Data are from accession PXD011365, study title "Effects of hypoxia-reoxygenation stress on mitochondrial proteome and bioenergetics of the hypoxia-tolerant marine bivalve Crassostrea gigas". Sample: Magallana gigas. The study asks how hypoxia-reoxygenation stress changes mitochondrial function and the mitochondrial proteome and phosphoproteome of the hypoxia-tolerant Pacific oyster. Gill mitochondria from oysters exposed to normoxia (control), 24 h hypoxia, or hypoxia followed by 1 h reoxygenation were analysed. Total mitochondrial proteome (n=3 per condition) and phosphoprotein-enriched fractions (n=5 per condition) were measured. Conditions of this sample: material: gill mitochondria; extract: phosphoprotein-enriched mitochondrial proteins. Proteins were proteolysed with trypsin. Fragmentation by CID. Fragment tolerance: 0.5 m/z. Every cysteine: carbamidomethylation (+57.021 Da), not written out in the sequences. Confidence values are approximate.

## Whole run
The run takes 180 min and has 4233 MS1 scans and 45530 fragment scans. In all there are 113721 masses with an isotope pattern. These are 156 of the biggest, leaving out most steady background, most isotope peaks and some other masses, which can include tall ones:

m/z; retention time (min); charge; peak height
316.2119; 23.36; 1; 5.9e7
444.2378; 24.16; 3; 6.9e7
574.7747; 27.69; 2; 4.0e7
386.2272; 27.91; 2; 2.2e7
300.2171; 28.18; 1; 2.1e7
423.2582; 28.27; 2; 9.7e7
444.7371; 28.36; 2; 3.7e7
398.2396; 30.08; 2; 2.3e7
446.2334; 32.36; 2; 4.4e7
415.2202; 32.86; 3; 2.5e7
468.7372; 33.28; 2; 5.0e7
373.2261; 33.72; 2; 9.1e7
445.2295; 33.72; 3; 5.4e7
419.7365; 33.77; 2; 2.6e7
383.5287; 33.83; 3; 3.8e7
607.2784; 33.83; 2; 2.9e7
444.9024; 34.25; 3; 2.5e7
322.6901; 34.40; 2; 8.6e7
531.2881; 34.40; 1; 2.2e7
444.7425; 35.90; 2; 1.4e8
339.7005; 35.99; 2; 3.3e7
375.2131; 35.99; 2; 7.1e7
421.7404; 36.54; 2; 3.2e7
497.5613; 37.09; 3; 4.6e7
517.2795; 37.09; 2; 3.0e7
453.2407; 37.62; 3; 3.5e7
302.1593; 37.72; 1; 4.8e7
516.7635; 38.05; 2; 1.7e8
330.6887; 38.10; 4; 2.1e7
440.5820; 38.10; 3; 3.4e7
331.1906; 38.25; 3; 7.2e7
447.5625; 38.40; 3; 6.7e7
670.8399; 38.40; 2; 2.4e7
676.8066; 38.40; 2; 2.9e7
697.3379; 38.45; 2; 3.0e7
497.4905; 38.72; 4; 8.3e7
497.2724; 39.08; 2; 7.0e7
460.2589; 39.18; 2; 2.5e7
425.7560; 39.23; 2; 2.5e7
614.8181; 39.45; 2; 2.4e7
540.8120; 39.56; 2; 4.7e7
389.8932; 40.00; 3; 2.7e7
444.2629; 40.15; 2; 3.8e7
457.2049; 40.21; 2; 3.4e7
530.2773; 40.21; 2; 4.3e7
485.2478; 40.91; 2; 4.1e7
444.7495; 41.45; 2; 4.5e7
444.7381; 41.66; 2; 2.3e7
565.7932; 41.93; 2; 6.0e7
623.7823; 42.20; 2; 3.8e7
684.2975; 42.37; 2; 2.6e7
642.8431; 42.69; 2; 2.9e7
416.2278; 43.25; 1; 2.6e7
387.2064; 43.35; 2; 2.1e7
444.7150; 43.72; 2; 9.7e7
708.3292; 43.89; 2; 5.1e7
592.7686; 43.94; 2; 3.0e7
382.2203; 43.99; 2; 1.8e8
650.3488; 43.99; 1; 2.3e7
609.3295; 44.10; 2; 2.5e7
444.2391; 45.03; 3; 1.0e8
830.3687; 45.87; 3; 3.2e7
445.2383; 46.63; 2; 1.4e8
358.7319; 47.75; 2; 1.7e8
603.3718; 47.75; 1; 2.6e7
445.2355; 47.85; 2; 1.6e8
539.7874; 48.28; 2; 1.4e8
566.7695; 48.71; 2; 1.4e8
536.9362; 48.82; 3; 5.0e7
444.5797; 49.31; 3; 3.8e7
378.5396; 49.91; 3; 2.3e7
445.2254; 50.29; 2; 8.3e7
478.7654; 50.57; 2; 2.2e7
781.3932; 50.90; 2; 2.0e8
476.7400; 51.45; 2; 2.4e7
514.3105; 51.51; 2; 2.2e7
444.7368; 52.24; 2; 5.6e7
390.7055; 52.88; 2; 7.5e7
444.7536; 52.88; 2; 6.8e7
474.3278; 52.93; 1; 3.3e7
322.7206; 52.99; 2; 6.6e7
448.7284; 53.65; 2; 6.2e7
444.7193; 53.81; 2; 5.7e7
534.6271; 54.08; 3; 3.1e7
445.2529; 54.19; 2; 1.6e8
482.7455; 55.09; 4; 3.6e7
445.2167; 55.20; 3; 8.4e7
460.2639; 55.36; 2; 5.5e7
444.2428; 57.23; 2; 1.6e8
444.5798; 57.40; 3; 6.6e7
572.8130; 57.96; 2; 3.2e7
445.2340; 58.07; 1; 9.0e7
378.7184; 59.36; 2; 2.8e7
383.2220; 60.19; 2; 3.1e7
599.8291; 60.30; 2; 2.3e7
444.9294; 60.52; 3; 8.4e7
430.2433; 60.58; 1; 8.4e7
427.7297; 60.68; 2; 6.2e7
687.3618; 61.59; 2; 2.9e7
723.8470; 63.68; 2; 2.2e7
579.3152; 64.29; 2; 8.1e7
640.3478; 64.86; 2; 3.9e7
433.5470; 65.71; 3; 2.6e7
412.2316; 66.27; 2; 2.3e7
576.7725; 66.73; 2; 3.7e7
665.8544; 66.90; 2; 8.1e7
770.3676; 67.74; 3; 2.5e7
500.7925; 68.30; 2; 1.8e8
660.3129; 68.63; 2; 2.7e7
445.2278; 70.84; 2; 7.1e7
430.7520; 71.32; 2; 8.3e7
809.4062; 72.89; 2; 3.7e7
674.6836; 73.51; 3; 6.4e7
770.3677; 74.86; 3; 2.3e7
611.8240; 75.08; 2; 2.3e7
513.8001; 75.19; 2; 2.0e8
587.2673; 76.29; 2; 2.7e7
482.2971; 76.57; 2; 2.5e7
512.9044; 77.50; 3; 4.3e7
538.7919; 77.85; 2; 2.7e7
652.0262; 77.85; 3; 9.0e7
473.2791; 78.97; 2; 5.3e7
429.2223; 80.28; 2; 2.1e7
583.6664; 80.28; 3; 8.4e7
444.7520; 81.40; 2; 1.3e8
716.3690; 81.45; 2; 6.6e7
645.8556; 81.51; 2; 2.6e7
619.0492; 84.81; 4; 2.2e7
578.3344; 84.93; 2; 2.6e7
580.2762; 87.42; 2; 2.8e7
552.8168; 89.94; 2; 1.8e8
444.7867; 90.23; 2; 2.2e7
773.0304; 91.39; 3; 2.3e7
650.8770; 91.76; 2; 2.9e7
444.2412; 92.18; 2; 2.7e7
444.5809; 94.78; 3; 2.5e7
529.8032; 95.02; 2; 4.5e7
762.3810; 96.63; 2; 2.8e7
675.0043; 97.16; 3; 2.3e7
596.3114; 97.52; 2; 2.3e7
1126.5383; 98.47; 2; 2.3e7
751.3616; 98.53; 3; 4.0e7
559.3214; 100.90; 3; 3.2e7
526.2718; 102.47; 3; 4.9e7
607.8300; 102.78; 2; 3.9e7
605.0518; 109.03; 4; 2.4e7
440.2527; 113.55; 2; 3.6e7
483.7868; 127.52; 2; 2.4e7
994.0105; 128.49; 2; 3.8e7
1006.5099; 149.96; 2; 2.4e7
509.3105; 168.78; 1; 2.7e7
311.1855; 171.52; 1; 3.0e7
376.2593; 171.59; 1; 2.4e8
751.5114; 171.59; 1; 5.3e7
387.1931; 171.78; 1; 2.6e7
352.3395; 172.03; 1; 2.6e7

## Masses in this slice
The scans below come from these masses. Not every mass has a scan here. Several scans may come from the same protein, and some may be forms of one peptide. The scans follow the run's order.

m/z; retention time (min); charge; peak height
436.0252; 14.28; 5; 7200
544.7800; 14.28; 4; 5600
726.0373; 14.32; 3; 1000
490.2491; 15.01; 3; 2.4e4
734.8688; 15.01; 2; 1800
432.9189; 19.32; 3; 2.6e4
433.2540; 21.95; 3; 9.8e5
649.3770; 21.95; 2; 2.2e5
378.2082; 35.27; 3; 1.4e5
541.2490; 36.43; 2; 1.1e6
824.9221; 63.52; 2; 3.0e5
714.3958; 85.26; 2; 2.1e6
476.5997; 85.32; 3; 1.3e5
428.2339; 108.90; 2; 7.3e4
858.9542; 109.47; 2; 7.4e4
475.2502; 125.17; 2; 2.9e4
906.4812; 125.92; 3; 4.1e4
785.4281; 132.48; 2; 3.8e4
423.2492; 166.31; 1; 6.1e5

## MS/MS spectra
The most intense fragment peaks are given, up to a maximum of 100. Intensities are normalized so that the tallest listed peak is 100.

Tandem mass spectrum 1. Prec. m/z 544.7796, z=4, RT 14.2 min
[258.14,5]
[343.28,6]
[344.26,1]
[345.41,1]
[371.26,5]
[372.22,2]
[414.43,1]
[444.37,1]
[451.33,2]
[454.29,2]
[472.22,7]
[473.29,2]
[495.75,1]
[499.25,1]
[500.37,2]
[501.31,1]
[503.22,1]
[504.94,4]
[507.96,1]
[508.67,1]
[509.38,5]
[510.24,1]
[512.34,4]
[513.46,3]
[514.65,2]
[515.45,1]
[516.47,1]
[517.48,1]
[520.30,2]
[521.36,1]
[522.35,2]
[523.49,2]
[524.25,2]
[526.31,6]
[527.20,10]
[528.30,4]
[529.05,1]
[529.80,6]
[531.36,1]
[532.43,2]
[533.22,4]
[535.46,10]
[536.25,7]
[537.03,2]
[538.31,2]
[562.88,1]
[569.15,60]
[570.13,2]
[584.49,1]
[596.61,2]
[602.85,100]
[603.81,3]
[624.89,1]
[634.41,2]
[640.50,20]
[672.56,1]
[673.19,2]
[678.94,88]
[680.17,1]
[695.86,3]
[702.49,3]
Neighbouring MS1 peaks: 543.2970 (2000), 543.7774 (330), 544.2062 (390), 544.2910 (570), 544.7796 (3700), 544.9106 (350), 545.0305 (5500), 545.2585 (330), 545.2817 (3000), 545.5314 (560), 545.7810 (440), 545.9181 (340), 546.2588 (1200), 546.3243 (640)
Candidate: AADITPPQSKPGADHSKPSKGS 99%
From: AAA+ ATPase domain-containing protein (A0A8W8KGB7, Magallana gigas)
Explained peaks:
m/z 535.46: y11++
m/z 602.85: y18+++
m/z 640.50: y19+++ +I
m/z 678.94: y20+++ +D
m/z 258.14: b3 +AAD
m/z 371.26: b4 +I
m/z 472.22: b5 +T
m/z 454.29: b5-H2O
m/z 527.20: y11-H2O++ or y11-NH3++
m/z 569.15: b6 or y17+++
m/z 372.22: b4 13C
m/z 473.29: b5 13C

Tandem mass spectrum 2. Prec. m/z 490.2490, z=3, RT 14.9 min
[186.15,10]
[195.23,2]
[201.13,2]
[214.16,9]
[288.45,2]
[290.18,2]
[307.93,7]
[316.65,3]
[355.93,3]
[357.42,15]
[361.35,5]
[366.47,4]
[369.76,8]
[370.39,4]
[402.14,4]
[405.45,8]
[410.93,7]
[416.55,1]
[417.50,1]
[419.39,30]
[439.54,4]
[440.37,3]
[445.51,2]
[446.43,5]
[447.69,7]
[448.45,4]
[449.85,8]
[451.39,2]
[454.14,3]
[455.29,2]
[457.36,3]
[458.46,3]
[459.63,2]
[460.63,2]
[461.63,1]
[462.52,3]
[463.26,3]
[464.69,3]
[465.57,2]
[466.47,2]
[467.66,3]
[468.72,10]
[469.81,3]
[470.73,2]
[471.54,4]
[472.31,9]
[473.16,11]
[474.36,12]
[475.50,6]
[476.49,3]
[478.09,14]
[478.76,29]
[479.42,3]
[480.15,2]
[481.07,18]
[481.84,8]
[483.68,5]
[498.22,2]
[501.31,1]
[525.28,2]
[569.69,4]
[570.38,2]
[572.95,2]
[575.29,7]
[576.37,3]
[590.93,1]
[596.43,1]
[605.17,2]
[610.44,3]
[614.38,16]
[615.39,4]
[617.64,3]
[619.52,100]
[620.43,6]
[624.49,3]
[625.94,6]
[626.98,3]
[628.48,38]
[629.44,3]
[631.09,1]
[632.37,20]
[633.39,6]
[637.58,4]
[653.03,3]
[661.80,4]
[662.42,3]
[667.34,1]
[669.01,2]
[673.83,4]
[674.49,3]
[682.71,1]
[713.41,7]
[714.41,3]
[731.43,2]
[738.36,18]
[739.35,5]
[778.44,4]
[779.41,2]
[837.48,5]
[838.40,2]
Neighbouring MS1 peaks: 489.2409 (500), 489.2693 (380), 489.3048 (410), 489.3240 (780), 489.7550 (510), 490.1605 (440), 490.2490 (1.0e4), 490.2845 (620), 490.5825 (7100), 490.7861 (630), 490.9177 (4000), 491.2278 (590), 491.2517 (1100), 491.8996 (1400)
Candidate: NVVHCGAVGTGQAAK 99%
From: 3-hydroxyisobutyrate dehydrogenase (A0A8W8NEE1, Magallana gigas)
Explained peaks:
m/z 474.36: y5
m/z 575.29: y6 +T
m/z 632.37: y7 +G
m/z 316.65: y7++
m/z 731.43: y8 +V
m/z 628.48: y13++
m/z 214.16: b2 +NV
m/z 738.36: b7
m/z 369.76: b7++
m/z 837.48: b8 +V
m/z 419.39: b8++
m/z 614.38: y7-H2O
m/z 357.42: y8-H2O++
m/z 619.52: y13-H2O++
m/z 186.15: a2
m/z 576.37: y6 13C
m/z 615.39: y7-H2O 13C
m/z 633.39: y7 13C
m/z 739.35: b7 13C
m/z 838.40: b8 13C

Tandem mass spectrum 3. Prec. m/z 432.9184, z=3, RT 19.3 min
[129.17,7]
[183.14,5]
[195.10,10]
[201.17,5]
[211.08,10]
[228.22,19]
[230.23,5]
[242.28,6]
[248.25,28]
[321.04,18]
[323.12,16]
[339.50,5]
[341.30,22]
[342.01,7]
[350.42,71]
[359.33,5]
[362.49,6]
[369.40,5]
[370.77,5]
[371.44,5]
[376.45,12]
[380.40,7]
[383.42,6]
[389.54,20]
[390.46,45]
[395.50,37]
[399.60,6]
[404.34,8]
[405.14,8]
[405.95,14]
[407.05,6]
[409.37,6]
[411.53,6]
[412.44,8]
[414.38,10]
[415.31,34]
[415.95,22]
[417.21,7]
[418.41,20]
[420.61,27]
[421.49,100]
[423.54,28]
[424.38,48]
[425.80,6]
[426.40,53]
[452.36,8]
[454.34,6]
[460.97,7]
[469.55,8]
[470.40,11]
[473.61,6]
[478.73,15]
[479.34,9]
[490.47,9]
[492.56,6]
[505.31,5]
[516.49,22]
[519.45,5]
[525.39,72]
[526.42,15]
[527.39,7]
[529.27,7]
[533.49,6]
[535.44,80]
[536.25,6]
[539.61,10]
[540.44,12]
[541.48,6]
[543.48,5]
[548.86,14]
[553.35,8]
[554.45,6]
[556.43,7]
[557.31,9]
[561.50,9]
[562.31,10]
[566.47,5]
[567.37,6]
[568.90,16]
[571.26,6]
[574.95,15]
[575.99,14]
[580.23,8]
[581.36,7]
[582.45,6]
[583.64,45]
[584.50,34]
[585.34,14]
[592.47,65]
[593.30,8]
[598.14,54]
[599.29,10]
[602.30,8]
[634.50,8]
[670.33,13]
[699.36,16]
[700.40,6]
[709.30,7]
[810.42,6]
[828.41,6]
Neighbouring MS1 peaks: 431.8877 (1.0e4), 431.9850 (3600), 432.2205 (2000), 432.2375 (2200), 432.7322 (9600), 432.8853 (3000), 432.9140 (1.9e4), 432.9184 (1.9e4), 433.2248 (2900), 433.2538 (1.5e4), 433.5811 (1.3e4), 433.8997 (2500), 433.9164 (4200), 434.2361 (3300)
Candidate: no reliable match

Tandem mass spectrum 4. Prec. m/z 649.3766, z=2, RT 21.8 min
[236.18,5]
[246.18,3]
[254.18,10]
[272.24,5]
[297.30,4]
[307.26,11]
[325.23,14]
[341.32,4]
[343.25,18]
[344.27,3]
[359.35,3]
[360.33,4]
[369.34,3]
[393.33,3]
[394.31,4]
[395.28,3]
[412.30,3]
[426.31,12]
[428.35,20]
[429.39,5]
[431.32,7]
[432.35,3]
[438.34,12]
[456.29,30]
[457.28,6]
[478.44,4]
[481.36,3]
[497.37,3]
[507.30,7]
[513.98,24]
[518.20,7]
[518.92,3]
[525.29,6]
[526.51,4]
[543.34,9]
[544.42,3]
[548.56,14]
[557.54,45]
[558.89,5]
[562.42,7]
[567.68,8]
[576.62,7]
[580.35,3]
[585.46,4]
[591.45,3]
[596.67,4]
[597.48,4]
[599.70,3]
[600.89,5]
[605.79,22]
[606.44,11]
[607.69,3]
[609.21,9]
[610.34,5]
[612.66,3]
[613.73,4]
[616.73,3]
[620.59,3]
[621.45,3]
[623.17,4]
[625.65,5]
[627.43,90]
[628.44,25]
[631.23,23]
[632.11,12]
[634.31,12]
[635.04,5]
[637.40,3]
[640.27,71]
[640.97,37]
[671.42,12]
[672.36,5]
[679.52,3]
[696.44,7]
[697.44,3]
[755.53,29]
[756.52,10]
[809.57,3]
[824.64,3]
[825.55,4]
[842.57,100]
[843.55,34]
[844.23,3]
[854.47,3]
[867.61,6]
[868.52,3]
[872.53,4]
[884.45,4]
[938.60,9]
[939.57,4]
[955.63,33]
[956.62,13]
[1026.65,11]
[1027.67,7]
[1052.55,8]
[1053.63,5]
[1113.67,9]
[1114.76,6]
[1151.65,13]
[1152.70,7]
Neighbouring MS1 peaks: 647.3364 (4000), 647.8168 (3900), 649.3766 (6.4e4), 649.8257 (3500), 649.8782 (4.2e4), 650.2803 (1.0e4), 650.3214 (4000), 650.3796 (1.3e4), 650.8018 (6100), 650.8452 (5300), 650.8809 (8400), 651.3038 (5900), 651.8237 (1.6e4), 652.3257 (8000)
Candidate: SPSAISKPVANVK 99%
From: Microtubule-associated protein RP/EB family member 3 (CGI_10003169, K1QJL6, Magallana gigas)
Explained peaks:
m/z 246.18: y2 +VK
m/z 360.33: y3 +N
m/z 431.32: y4 +A
m/z 627.43: y6 +PV
m/z 755.53: y7 +K
m/z 842.57: y8 +S
m/z 955.63: y9 +I
m/z 1026.65: y10 +A
m/z 513.98: y10++
m/z 1113.67: y11 +S
m/z 557.54: y11++
m/z 272.24: b3 +SPS
m/z 343.25: b4 +A
m/z 456.29: b5 +I
m/z 543.34: b6 +S
m/z 671.42: b7 +K
m/z 867.61: b9 +PV
m/z 938.60: b10 +A
m/z 1052.55: b11 +N
m/z 1151.65: b12 +V
m/z 824.64: y8-H2O
m/z 825.55: y8-NH3
m/z 548.56: y11-H2O++
m/z 254.18: b3-H2O
m/z 325.23: b4-H2O
m/z 438.34: b5-H2O
m/z 525.29: b6-H2O
m/z 428.35: a5
m/z 640.27: precursor-H2O++
m/z 432.35: y4 13C
m/z 457.28: b5 13C
m/z 544.42: b6 13C
m/z 628.44: y6 13C
m/z 672.36: b7 13C
m/z 756.52: y7 13C
m/z 843.55: y8 13C
m/z 868.52: b9 13C
m/z 939.57: b10 13C
m/z 956.62: y9 13C
m/z 1027.67: y10 13C
m/z 1053.63: b11 13C
m/z 1114.76: y11 13C
m/z 1152.70: b12 13C

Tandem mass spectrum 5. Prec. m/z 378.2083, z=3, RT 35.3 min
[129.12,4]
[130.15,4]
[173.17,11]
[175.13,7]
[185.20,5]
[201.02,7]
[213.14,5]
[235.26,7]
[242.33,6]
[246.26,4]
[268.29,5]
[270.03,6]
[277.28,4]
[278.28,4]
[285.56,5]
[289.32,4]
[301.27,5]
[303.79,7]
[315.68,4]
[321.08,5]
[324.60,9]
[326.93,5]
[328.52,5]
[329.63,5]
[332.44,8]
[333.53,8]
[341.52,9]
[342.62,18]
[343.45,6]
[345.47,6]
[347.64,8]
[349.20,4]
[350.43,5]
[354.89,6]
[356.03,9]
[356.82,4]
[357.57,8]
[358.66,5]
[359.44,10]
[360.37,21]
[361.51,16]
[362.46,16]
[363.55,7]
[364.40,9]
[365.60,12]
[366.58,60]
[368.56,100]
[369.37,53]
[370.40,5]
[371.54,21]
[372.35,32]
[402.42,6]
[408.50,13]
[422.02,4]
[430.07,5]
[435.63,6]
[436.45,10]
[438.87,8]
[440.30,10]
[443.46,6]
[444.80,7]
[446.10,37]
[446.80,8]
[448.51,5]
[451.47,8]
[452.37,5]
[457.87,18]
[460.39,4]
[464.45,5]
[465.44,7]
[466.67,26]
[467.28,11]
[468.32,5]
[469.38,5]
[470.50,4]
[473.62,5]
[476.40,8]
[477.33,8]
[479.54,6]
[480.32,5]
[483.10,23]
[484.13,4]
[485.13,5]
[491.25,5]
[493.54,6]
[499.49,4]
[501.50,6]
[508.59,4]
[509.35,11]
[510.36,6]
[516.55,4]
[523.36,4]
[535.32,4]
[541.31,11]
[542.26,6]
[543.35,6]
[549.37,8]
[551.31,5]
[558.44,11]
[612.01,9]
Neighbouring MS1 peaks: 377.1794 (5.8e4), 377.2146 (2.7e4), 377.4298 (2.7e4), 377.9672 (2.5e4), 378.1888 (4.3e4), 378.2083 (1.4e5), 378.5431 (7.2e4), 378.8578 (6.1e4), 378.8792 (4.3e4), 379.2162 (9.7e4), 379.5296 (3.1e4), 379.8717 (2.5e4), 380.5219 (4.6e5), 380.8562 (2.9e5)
Candidate: unidentified

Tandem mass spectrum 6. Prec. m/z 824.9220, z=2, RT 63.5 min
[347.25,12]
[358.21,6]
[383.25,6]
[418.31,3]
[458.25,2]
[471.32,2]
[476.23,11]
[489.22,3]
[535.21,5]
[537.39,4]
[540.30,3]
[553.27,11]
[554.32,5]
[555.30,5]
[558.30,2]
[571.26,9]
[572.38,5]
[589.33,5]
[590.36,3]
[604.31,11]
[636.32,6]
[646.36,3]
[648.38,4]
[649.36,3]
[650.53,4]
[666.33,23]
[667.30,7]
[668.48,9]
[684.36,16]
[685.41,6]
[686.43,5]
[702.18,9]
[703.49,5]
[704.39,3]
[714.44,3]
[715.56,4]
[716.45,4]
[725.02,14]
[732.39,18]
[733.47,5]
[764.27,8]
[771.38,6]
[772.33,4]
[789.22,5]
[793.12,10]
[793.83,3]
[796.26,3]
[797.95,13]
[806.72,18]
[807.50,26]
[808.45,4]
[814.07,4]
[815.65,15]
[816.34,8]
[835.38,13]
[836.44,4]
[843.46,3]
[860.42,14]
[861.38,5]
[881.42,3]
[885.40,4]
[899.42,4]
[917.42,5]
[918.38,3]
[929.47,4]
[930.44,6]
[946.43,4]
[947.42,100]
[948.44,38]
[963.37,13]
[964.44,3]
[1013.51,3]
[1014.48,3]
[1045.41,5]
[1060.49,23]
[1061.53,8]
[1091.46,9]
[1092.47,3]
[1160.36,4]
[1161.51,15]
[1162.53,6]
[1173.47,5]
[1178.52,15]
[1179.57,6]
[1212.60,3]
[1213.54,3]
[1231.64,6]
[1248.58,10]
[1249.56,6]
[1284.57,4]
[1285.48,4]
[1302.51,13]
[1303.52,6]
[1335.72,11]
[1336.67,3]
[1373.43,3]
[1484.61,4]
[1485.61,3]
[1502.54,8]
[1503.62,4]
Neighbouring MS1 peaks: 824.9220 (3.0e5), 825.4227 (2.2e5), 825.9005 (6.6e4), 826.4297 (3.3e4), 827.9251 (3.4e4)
Candidate: EALSSTISQQQESLK 99%
From: PH domain-containing protein (A0A8W8HS27, Magallana gigas)
Explained peaks:
m/z 347.25: y3 +SLK
m/z 476.23: y4 +E
m/z 604.31: y5 +Q
m/z 732.39: y6 +Q
m/z 860.42: y7 +Q
m/z 947.42: y8 +S
m/z 1060.49: y9 +I
m/z 1161.51: y10 +T
m/z 1248.58: y11 +S
m/z 1335.72: y12 +S
m/z 668.48: y12++
m/z 725.02: y13++ +L
m/z 589.33: b6
m/z 702.18: b7 +I
m/z 917.42: b9 +SQ
m/z 1045.41: b10 +Q
m/z 1173.47: b11 +Q
m/z 1302.51: b12 +E
m/z 458.25: y4-H2O
m/z 843.46: y7-NH3
m/z 929.47: y8-H2O
m/z 930.44: y8-NH3
m/z 1231.64: y11-NH3
m/z 571.26: b6-H2O
m/z 684.36: b7-H2O
m/z 771.38: b8-H2O
m/z 899.42: b9-H2O
m/z 1284.57: b12-H2O
m/z 1285.48: b12-NH3
m/z 1484.61: b14-H2O
m/z 685.41: b7-H2O 13C
m/z 733.47: y6 13C
m/z 772.33: b8-H2O 13C
m/z 861.38: y7 13C
m/z 918.38: b9 13C
m/z 948.44: y8 13C
m/z 1061.53: y9 13C
m/z 1162.53: y10 13C
m/z 1249.56: y11 13C
m/z 1303.52: b12 13C
m/z 1336.67: y12 13C

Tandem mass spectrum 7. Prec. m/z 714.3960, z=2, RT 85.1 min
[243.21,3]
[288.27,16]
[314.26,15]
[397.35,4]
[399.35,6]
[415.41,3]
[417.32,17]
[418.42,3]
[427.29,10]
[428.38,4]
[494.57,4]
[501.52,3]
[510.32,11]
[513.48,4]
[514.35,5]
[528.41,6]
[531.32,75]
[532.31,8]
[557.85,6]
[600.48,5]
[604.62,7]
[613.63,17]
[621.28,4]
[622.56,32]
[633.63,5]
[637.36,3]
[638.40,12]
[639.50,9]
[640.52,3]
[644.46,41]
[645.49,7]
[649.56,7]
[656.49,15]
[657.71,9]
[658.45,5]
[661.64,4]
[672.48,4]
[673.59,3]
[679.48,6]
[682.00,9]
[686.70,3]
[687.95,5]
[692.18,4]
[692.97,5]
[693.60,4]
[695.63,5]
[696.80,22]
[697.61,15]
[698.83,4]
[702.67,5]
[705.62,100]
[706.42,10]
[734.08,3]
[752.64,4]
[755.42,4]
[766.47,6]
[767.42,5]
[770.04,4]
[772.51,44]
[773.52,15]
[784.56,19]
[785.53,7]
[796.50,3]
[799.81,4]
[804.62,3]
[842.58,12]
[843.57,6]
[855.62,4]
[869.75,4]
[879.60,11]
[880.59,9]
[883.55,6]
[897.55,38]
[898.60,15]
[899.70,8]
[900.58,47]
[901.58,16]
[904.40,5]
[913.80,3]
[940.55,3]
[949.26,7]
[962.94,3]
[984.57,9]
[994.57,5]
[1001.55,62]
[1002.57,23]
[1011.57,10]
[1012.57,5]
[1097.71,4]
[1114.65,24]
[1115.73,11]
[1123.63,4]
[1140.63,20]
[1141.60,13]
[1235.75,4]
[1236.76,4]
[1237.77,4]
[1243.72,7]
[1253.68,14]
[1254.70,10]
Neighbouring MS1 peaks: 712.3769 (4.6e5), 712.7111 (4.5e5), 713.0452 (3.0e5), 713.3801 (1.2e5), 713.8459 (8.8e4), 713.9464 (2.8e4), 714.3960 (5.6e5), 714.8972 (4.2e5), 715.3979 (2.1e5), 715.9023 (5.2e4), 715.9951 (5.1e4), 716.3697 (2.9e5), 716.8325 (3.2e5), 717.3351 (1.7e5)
Candidate: IAELTQQINELR 99%
From: Microtubule-associated protein RP/EB family member 3 (CGI_10003169, K1QJL6, Magallana gigas)
Explained peaks:
m/z 288.27: y2 +LR
m/z 417.32: y3 +E
m/z 531.32: y4 +N
m/z 644.46: y5 +I
m/z 772.51: y6 +Q
m/z 900.58: y7 +Q
m/z 1001.55: y8 +T
m/z 1114.65: y9 +L
m/z 557.85: y9++
m/z 1243.72: y10 +E
m/z 622.56: y10++
m/z 314.26: b3 +IAE
m/z 427.29: b4 +L
m/z 528.41: b5 +T
m/z 656.49: b6 +Q
m/z 784.56: b7 +Q
m/z 897.55: b8 +I
m/z 1011.57: b9 +N
m/z 1140.63: b10 +E
m/z 1253.68: b11 +L
m/z 514.35: y4-NH3
m/z 755.42: y6-NH3
m/z 883.55: y7-NH3
m/z 984.57: y8-NH3
m/z 1097.71: y9-NH3
m/z 510.32: b5-H2O
m/z 638.40: b6-H2O
m/z 766.47: b7-H2O
m/z 879.60: b8-H2O
m/z 994.57: b9-NH3
m/z 1123.63: b10-NH3
m/z 1235.75: b11-H2O
m/z 1236.76: b11-NH3
m/z 705.62: precursor-H2O++
m/z 418.42: y3 13C
m/z 428.38: b4 13C
m/z 532.31: y4 13C
m/z 645.49: y5 13C
m/z 773.52: y6 13C
m/z 785.53: b7 13C
m/z 898.60: b8 13C
m/z 901.58: y7 13C
m/z 1002.57: y8 13C
m/z 1012.57: b9 13C
m/z 1115.73: y9 13C
m/z 1141.60: b10 13C
m/z 1237.77: b11-NH3 13C
m/z 1254.70: b11 13C

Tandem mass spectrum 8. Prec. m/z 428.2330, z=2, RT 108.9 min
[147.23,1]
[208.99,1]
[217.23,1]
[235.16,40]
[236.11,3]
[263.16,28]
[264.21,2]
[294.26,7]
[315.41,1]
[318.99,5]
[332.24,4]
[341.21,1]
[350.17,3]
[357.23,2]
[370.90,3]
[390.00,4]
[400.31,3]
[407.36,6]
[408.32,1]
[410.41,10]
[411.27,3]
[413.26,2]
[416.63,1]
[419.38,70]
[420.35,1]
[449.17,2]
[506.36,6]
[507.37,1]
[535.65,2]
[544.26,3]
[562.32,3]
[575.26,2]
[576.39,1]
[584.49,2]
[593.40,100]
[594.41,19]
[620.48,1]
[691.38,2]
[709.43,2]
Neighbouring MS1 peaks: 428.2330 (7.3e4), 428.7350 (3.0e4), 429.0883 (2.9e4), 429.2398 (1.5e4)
Candidate: DFSVIFK 99%
From: 3-hydroxyisobutyrate dehydrogenase (A0A8W8NEE1, Magallana gigas)
Explained peaks:
m/z 294.26: y2 +FK
m/z 407.36: y3 +I
m/z 506.36: y4 +V
m/z 593.40: y5 +S
m/z 370.90: y6++ +F
m/z 263.16: b2 +DF
m/z 350.17: b3 +S
m/z 562.32: b5 +VI
m/z 709.43: b6 +F
m/z 332.24: b3-H2O
m/z 544.26: b5-H2O
m/z 235.16: a2
m/z 419.38: precursor-H2O++
m/z 408.32: y3 13C
m/z 507.37: y4 13C
m/z 594.41: y5 13C

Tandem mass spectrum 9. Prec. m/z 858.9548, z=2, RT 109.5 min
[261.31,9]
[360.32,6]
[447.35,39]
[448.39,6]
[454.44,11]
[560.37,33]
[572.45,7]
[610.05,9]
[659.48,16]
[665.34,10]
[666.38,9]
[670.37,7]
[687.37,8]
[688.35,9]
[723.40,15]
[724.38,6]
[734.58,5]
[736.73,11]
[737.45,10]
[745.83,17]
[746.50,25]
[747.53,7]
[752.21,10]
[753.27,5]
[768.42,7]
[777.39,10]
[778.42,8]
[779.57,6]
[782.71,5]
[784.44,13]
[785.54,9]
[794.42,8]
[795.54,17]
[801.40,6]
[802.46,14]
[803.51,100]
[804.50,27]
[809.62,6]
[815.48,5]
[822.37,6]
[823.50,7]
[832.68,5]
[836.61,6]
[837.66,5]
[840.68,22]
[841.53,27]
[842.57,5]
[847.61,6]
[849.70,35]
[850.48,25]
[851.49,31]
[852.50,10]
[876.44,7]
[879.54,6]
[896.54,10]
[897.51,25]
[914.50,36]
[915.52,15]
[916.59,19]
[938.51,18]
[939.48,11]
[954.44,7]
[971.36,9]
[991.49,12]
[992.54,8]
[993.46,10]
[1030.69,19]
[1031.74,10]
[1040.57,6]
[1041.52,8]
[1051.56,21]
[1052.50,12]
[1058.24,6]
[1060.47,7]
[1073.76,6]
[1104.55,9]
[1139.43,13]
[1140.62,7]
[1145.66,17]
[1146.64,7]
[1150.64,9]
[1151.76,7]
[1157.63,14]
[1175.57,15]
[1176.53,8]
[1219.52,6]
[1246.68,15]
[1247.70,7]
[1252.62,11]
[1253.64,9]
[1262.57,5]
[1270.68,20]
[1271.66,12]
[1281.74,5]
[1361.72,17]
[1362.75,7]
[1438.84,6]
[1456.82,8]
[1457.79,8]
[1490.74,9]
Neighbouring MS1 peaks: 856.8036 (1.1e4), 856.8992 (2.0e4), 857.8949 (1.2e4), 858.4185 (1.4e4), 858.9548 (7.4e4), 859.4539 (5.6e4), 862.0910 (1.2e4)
Candidate: LLEDTDNIGSVLSVNK 99%
From: 15-hydroxyprostaglandin dehydrogenase [NAD(+)] (A0A8W8HPC3, Magallana gigas)
Explained peaks:
m/z 261.31: y2 +NK
m/z 360.32: y3 +V
m/z 447.35: y4 +S
m/z 560.37: y5 +L
m/z 659.48: y6 +V
m/z 746.50: y7 +S
m/z 803.51: y8 +G
m/z 916.59: y9 +I
m/z 1030.69: y10 +N
m/z 1145.66: y11 +D
m/z 1246.68: y12 +T
m/z 1361.72: y13 +D
m/z 1490.74: y14 +E
m/z 745.83: y14++
m/z 802.46: y15++ +L
m/z 572.45: b5
m/z 687.37: b6 +D
m/z 801.40: b7 +N
m/z 914.50: b8 +I
m/z 1157.63: b11 +GSV
m/z 1270.68: b12 +L
m/z 1456.82: b14 +SV
m/z 670.37: b6-NH3
m/z 784.44: b7-NH3
m/z 896.54: b8-H2O
m/z 897.51: b8-NH3
m/z 954.44: b9-NH3
m/z 1040.57: b10-H2O
m/z 1041.52: b10-NH3
m/z 1252.62: b12-H2O
m/z 1438.84: b14-H2O
m/z 849.70: precursor-H2O++
m/z 448.39: y4 13C
m/z 747.53: y7 13C
m/z 804.50: y8 13C
m/z 915.52: b8 13C
m/z 1031.74: y10 13C
m/z 1146.64: y11 13C
m/z 1247.70: y12 13C
m/z 1271.66: b12 13C
m/z 1362.75: y13 13C
m/z 1457.79: b14 13C

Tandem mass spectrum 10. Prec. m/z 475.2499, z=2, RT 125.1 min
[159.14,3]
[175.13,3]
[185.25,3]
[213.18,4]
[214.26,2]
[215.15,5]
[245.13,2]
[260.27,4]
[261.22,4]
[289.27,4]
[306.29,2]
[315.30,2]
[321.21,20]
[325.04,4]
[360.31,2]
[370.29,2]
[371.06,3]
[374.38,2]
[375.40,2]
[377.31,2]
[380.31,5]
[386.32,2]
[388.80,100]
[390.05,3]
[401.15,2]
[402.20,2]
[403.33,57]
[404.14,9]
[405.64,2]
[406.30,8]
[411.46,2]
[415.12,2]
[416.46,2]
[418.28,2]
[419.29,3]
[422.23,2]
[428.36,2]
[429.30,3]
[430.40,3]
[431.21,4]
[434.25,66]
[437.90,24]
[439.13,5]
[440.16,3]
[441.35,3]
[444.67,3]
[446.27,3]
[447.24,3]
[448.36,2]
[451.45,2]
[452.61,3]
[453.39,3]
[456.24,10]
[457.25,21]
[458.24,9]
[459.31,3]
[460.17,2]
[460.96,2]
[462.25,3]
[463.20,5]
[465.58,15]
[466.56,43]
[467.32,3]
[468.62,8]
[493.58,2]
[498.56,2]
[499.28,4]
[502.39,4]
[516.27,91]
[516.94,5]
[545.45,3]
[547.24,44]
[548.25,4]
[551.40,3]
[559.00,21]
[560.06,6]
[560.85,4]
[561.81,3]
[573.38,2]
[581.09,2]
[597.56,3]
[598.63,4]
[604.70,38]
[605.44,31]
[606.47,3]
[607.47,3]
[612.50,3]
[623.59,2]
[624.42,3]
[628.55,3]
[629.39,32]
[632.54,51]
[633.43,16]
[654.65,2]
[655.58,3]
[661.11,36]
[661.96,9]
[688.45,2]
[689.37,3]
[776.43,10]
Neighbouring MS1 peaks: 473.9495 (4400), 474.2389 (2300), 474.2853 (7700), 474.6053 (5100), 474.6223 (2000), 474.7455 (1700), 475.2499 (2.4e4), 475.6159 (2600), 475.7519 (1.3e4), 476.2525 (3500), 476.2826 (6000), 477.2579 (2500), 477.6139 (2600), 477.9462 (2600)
Candidate: (+42.01)-MFIINNR 99%
From: Uncharacterized protein (CGI_10004099, K1QI52, Magallana gigas)
Explained peaks:
m/z 175.13: y1 +R
m/z 403.33: y3 +NN
m/z 516.27: y4 +I
m/z 629.39: y5 +I
m/z 776.43: y6 +F
m/z 388.80: y6++
m/z 321.21: b2 +(+42.01)-MF
m/z 434.25: b3 +I
m/z 547.24: b4 +I
m/z 499.28: y4-NH3
m/z 406.30: a3
m/z 466.56: precursor-H2O++
m/z 404.14: y3 13C
m/z 548.25: b4 13C

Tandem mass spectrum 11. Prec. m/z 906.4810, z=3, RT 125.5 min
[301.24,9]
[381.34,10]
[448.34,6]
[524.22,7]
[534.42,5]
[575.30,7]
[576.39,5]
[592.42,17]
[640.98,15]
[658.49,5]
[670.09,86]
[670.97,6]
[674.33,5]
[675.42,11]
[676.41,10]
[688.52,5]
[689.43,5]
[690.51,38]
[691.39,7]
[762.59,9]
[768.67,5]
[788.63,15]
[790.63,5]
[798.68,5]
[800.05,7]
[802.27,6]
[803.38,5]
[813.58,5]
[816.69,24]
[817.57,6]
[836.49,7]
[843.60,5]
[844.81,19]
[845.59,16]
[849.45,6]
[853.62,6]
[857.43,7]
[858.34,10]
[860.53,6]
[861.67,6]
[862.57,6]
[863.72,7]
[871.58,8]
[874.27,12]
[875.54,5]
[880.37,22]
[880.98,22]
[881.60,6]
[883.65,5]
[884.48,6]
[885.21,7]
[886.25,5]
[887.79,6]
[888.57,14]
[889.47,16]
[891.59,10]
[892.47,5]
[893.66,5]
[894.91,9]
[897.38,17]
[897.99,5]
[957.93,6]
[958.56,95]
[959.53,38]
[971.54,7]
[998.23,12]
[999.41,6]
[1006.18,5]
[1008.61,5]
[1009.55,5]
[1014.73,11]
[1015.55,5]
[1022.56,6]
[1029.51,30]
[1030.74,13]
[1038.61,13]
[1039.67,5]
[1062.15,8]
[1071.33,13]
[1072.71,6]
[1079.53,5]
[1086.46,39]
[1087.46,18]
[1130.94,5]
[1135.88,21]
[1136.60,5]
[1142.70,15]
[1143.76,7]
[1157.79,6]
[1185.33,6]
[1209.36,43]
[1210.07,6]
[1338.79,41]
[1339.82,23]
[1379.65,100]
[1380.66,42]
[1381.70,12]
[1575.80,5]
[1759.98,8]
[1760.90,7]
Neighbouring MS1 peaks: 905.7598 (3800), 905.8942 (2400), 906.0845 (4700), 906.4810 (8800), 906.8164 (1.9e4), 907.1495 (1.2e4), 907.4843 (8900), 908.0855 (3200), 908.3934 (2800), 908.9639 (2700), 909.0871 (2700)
Candidate: YPGGGPQSINDPPVPVIAPVSGGIFPGK 99%
From: Galectin-8 (CGI_10022940, K1QUI1, Magallana gigas)
Explained peaks:
m/z 301.24: y3 +PGK
m/z 448.34: y4 +F
m/z 675.42: y7 +GGI
m/z 762.59: y8 +S
m/z 958.56: y10 +PV
m/z 1029.51: y11 +A
m/z 1142.70: y12 +I
m/z 1338.79: y14 +PV
m/z 670.09: y14++
m/z 816.69: y17++ +PPV
m/z 874.27: y18++ +D
m/z 857.43: b9
m/z 971.54: b10 +N
m/z 1086.46: b11 +D
m/z 592.42: b12++ +P
m/z 640.98: b13++ +P
m/z 1379.65: b14 +V
m/z 690.51: b14++
m/z 1575.80: b16 +PV
m/z 788.63: b16++
m/z 844.81: b17++ +I
m/z 1759.98: b18 +A
m/z 880.37: b18++
m/z 1135.88: b24++
m/z 1209.36: b25++ +F
m/z 871.58: b18-H2O++
m/z 959.53: y10 13C
m/z 1087.46: b11 13C
m/z 1339.82: y14 13C
m/z 1380.66: b14 13C
m/z 1760.90: b18 13C

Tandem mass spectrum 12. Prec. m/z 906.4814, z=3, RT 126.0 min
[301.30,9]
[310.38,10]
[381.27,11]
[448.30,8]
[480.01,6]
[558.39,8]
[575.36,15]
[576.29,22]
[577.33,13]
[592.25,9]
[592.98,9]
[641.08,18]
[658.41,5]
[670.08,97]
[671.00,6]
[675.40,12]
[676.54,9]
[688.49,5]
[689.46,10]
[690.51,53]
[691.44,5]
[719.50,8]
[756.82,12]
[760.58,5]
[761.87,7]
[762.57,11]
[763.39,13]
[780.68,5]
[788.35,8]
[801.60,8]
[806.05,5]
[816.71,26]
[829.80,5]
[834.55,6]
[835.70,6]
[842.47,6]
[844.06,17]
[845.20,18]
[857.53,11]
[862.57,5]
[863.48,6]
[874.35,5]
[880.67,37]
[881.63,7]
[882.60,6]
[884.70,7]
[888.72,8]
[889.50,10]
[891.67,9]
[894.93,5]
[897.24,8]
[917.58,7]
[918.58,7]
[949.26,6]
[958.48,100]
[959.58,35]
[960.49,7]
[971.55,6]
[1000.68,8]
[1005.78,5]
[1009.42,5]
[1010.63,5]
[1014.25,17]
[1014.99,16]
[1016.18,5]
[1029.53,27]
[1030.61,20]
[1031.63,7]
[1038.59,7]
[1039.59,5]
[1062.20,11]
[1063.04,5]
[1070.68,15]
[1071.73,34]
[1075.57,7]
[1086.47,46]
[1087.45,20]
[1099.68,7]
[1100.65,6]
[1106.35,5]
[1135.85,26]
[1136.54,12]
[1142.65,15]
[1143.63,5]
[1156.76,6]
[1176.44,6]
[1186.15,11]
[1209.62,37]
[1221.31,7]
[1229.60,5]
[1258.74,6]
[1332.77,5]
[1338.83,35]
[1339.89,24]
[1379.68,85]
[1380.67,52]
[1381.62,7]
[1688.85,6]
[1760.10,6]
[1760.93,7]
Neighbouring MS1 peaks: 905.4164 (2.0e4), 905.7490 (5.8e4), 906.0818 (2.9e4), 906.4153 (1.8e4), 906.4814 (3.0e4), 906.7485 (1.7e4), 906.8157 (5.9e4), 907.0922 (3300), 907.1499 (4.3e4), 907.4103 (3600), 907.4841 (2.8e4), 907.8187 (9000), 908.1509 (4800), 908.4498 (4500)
The same precursor as scan 11. The peaks in common include that scan's y7, y8, y10, y11, y12, y14, y14++ and y17++.
Candidate: YPGGGPQSINDPPVPVIAPVSGGIFPGK 99%
From: Galectin-8 (CGI_10022940, K1QUI1, Magallana gigas)
Explained peaks:
m/z 301.30: y3 +PGK
m/z 448.30: y4 +F
m/z 675.40: y7 +GGI
m/z 762.57: y8 +S
m/z 958.48: y10 +PV
m/z 1029.53: y11 +A
m/z 1142.65: y12 +I
m/z 1338.83: y14 +PV
m/z 670.08: y14++
m/z 719.50: y15++ +V
m/z 816.71: y17++ +PP
m/z 857.53: b9
m/z 971.55: b10 +N
m/z 1086.47: b11 +D
m/z 592.25: b12++ +P
m/z 1379.68: b14 +PV
m/z 690.51: b14++
m/z 788.35: b16++ +PV
m/z 1688.85: b17 +I
m/z 845.20: b17++
m/z 880.67: b18++ +A
m/z 1135.85: b24++
m/z 1209.62: b25++ +F
m/z 658.41: y7-NH3
m/z 959.58: y10 13C
m/z 1030.61: y11 13C
m/z 1087.45: b11 13C
m/z 1339.89: y14 13C
m/z 1380.67: b14 13C

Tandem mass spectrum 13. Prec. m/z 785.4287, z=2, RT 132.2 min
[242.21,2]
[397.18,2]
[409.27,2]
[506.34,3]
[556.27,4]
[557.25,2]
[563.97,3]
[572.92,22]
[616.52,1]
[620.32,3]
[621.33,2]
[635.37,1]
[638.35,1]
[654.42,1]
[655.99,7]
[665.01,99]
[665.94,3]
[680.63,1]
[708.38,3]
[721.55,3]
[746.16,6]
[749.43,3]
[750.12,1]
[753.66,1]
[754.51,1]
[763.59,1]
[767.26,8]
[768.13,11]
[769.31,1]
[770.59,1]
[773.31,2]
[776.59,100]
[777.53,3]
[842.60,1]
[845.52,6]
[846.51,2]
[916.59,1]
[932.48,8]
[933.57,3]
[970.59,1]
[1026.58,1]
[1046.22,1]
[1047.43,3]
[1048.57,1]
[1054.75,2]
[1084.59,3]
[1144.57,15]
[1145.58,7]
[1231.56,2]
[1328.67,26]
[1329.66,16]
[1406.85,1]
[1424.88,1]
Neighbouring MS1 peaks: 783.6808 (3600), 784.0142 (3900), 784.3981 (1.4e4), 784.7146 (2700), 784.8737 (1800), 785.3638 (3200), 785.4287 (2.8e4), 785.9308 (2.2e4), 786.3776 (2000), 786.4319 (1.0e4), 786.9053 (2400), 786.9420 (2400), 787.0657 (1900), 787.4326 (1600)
Candidate: QLPSPDSPLEFLVK 99%
From: FERM domain-containing protein (A0A8W8IGR8, Magallana gigas)
Explained peaks:
m/z 506.34: y4
m/z 635.37: y5 +E
m/z 845.52: y7 +PL
m/z 932.48: y8 +S
m/z 1144.57: y10 +PD
m/z 572.92: y10++
m/z 1328.67: y12 +PS
m/z 665.01: y12++
m/z 721.55: y13++ +L
m/z 563.97: y10-H2O++
m/z 655.99: y12-H2O++
m/z 620.32: b6-H2O
m/z 708.38: b7-NH3
m/z 1047.43: b10-NH3
m/z 776.59: precursor-H2O++
m/z 846.51: y7 13C
m/z 933.57: y8 13C
m/z 1048.57: b10-NH3 13C
m/z 1145.58: y10 13C
m/z 1329.66: y12 13C

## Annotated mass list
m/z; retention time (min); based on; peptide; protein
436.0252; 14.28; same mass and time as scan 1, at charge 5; AADITPPQSKPGADHSKPSKGS; AAA+ ATPase domain-containing protein (A0A8W8KGB7)
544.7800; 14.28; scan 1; AADITPPQSKPGADHSKPSKGS; AAA+ ATPase domain-containing protein (A0A8W8KGB7)
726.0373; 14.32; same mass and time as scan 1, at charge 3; AADITPPQSKPGADHSKPSKGS; AAA+ ATPase domain-containing protein (A0A8W8KGB7)
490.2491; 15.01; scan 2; NVVHCGAVGTGQAAK; 3-hydroxyisobutyrate dehydrogenase (A0A8W8NEE1)
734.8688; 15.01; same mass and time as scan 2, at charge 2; NVVHCGAVGTGQAAK; 3-hydroxyisobutyrate dehydrogenase (A0A8W8NEE1)
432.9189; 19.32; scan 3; unknown; -
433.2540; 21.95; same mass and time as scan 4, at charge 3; SPSAISKPVANVK; Microtubule-associated protein RP/EB family member 3 (K1QJL6)
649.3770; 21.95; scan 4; SPSAISKPVANVK; Microtubule-associated protein RP/EB family member 3 (K1QJL6)
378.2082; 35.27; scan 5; unknown; -
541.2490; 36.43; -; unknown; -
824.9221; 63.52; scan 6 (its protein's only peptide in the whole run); EALSSTISQQQESLK; PH domain-containing protein (A0A8W8HS27) (rests on one peptide)
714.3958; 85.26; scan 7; IAELTQQINELR; Microtubule-associated protein RP/EB family member 3 (K1QJL6)
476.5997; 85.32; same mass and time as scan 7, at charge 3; IAELTQQINELR; Microtubule-associated protein RP/EB family member 3 (K1QJL6)
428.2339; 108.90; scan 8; DFSVIFK; 3-hydroxyisobutyrate dehydrogenase (A0A8W8NEE1)
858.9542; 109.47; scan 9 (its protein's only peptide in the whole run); LLEDTDNIGSVLSVNK; 15-hydroxyprostaglandin dehydrogenase [NAD(+)] (A0A8W8HPC3) (rests on one peptide)
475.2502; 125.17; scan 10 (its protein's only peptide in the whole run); (+42.01)-MFIINNR; Uncharacterized protein (K1QI52) (rests on one peptide)
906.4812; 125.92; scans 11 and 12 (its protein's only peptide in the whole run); YPGGGPQSINDPPVPVIAPVSGGIFPGK; Galectin-8 (K1QUI1) (rests on one peptide)
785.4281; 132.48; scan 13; QLPSPDSPLEFLVK; FERM domain-containing protein (A0A8W8IGR8)
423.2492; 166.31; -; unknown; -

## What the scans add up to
- Scans 2 and 8: 2 peptides of 3-hydroxyisobutyrate dehydrogenase (A0A8W8NEE1, Magallana gigas). These scans cover residues 198-212 and 325-331 of its 351 residues.
- Scans 4 and 7: 2 peptides of Microtubule-associated protein RP/EB family member 3 (CGI_10003169, K1QJL6, Magallana gigas). These scans cover residues 246-258 and 272-283 of its 345 residues.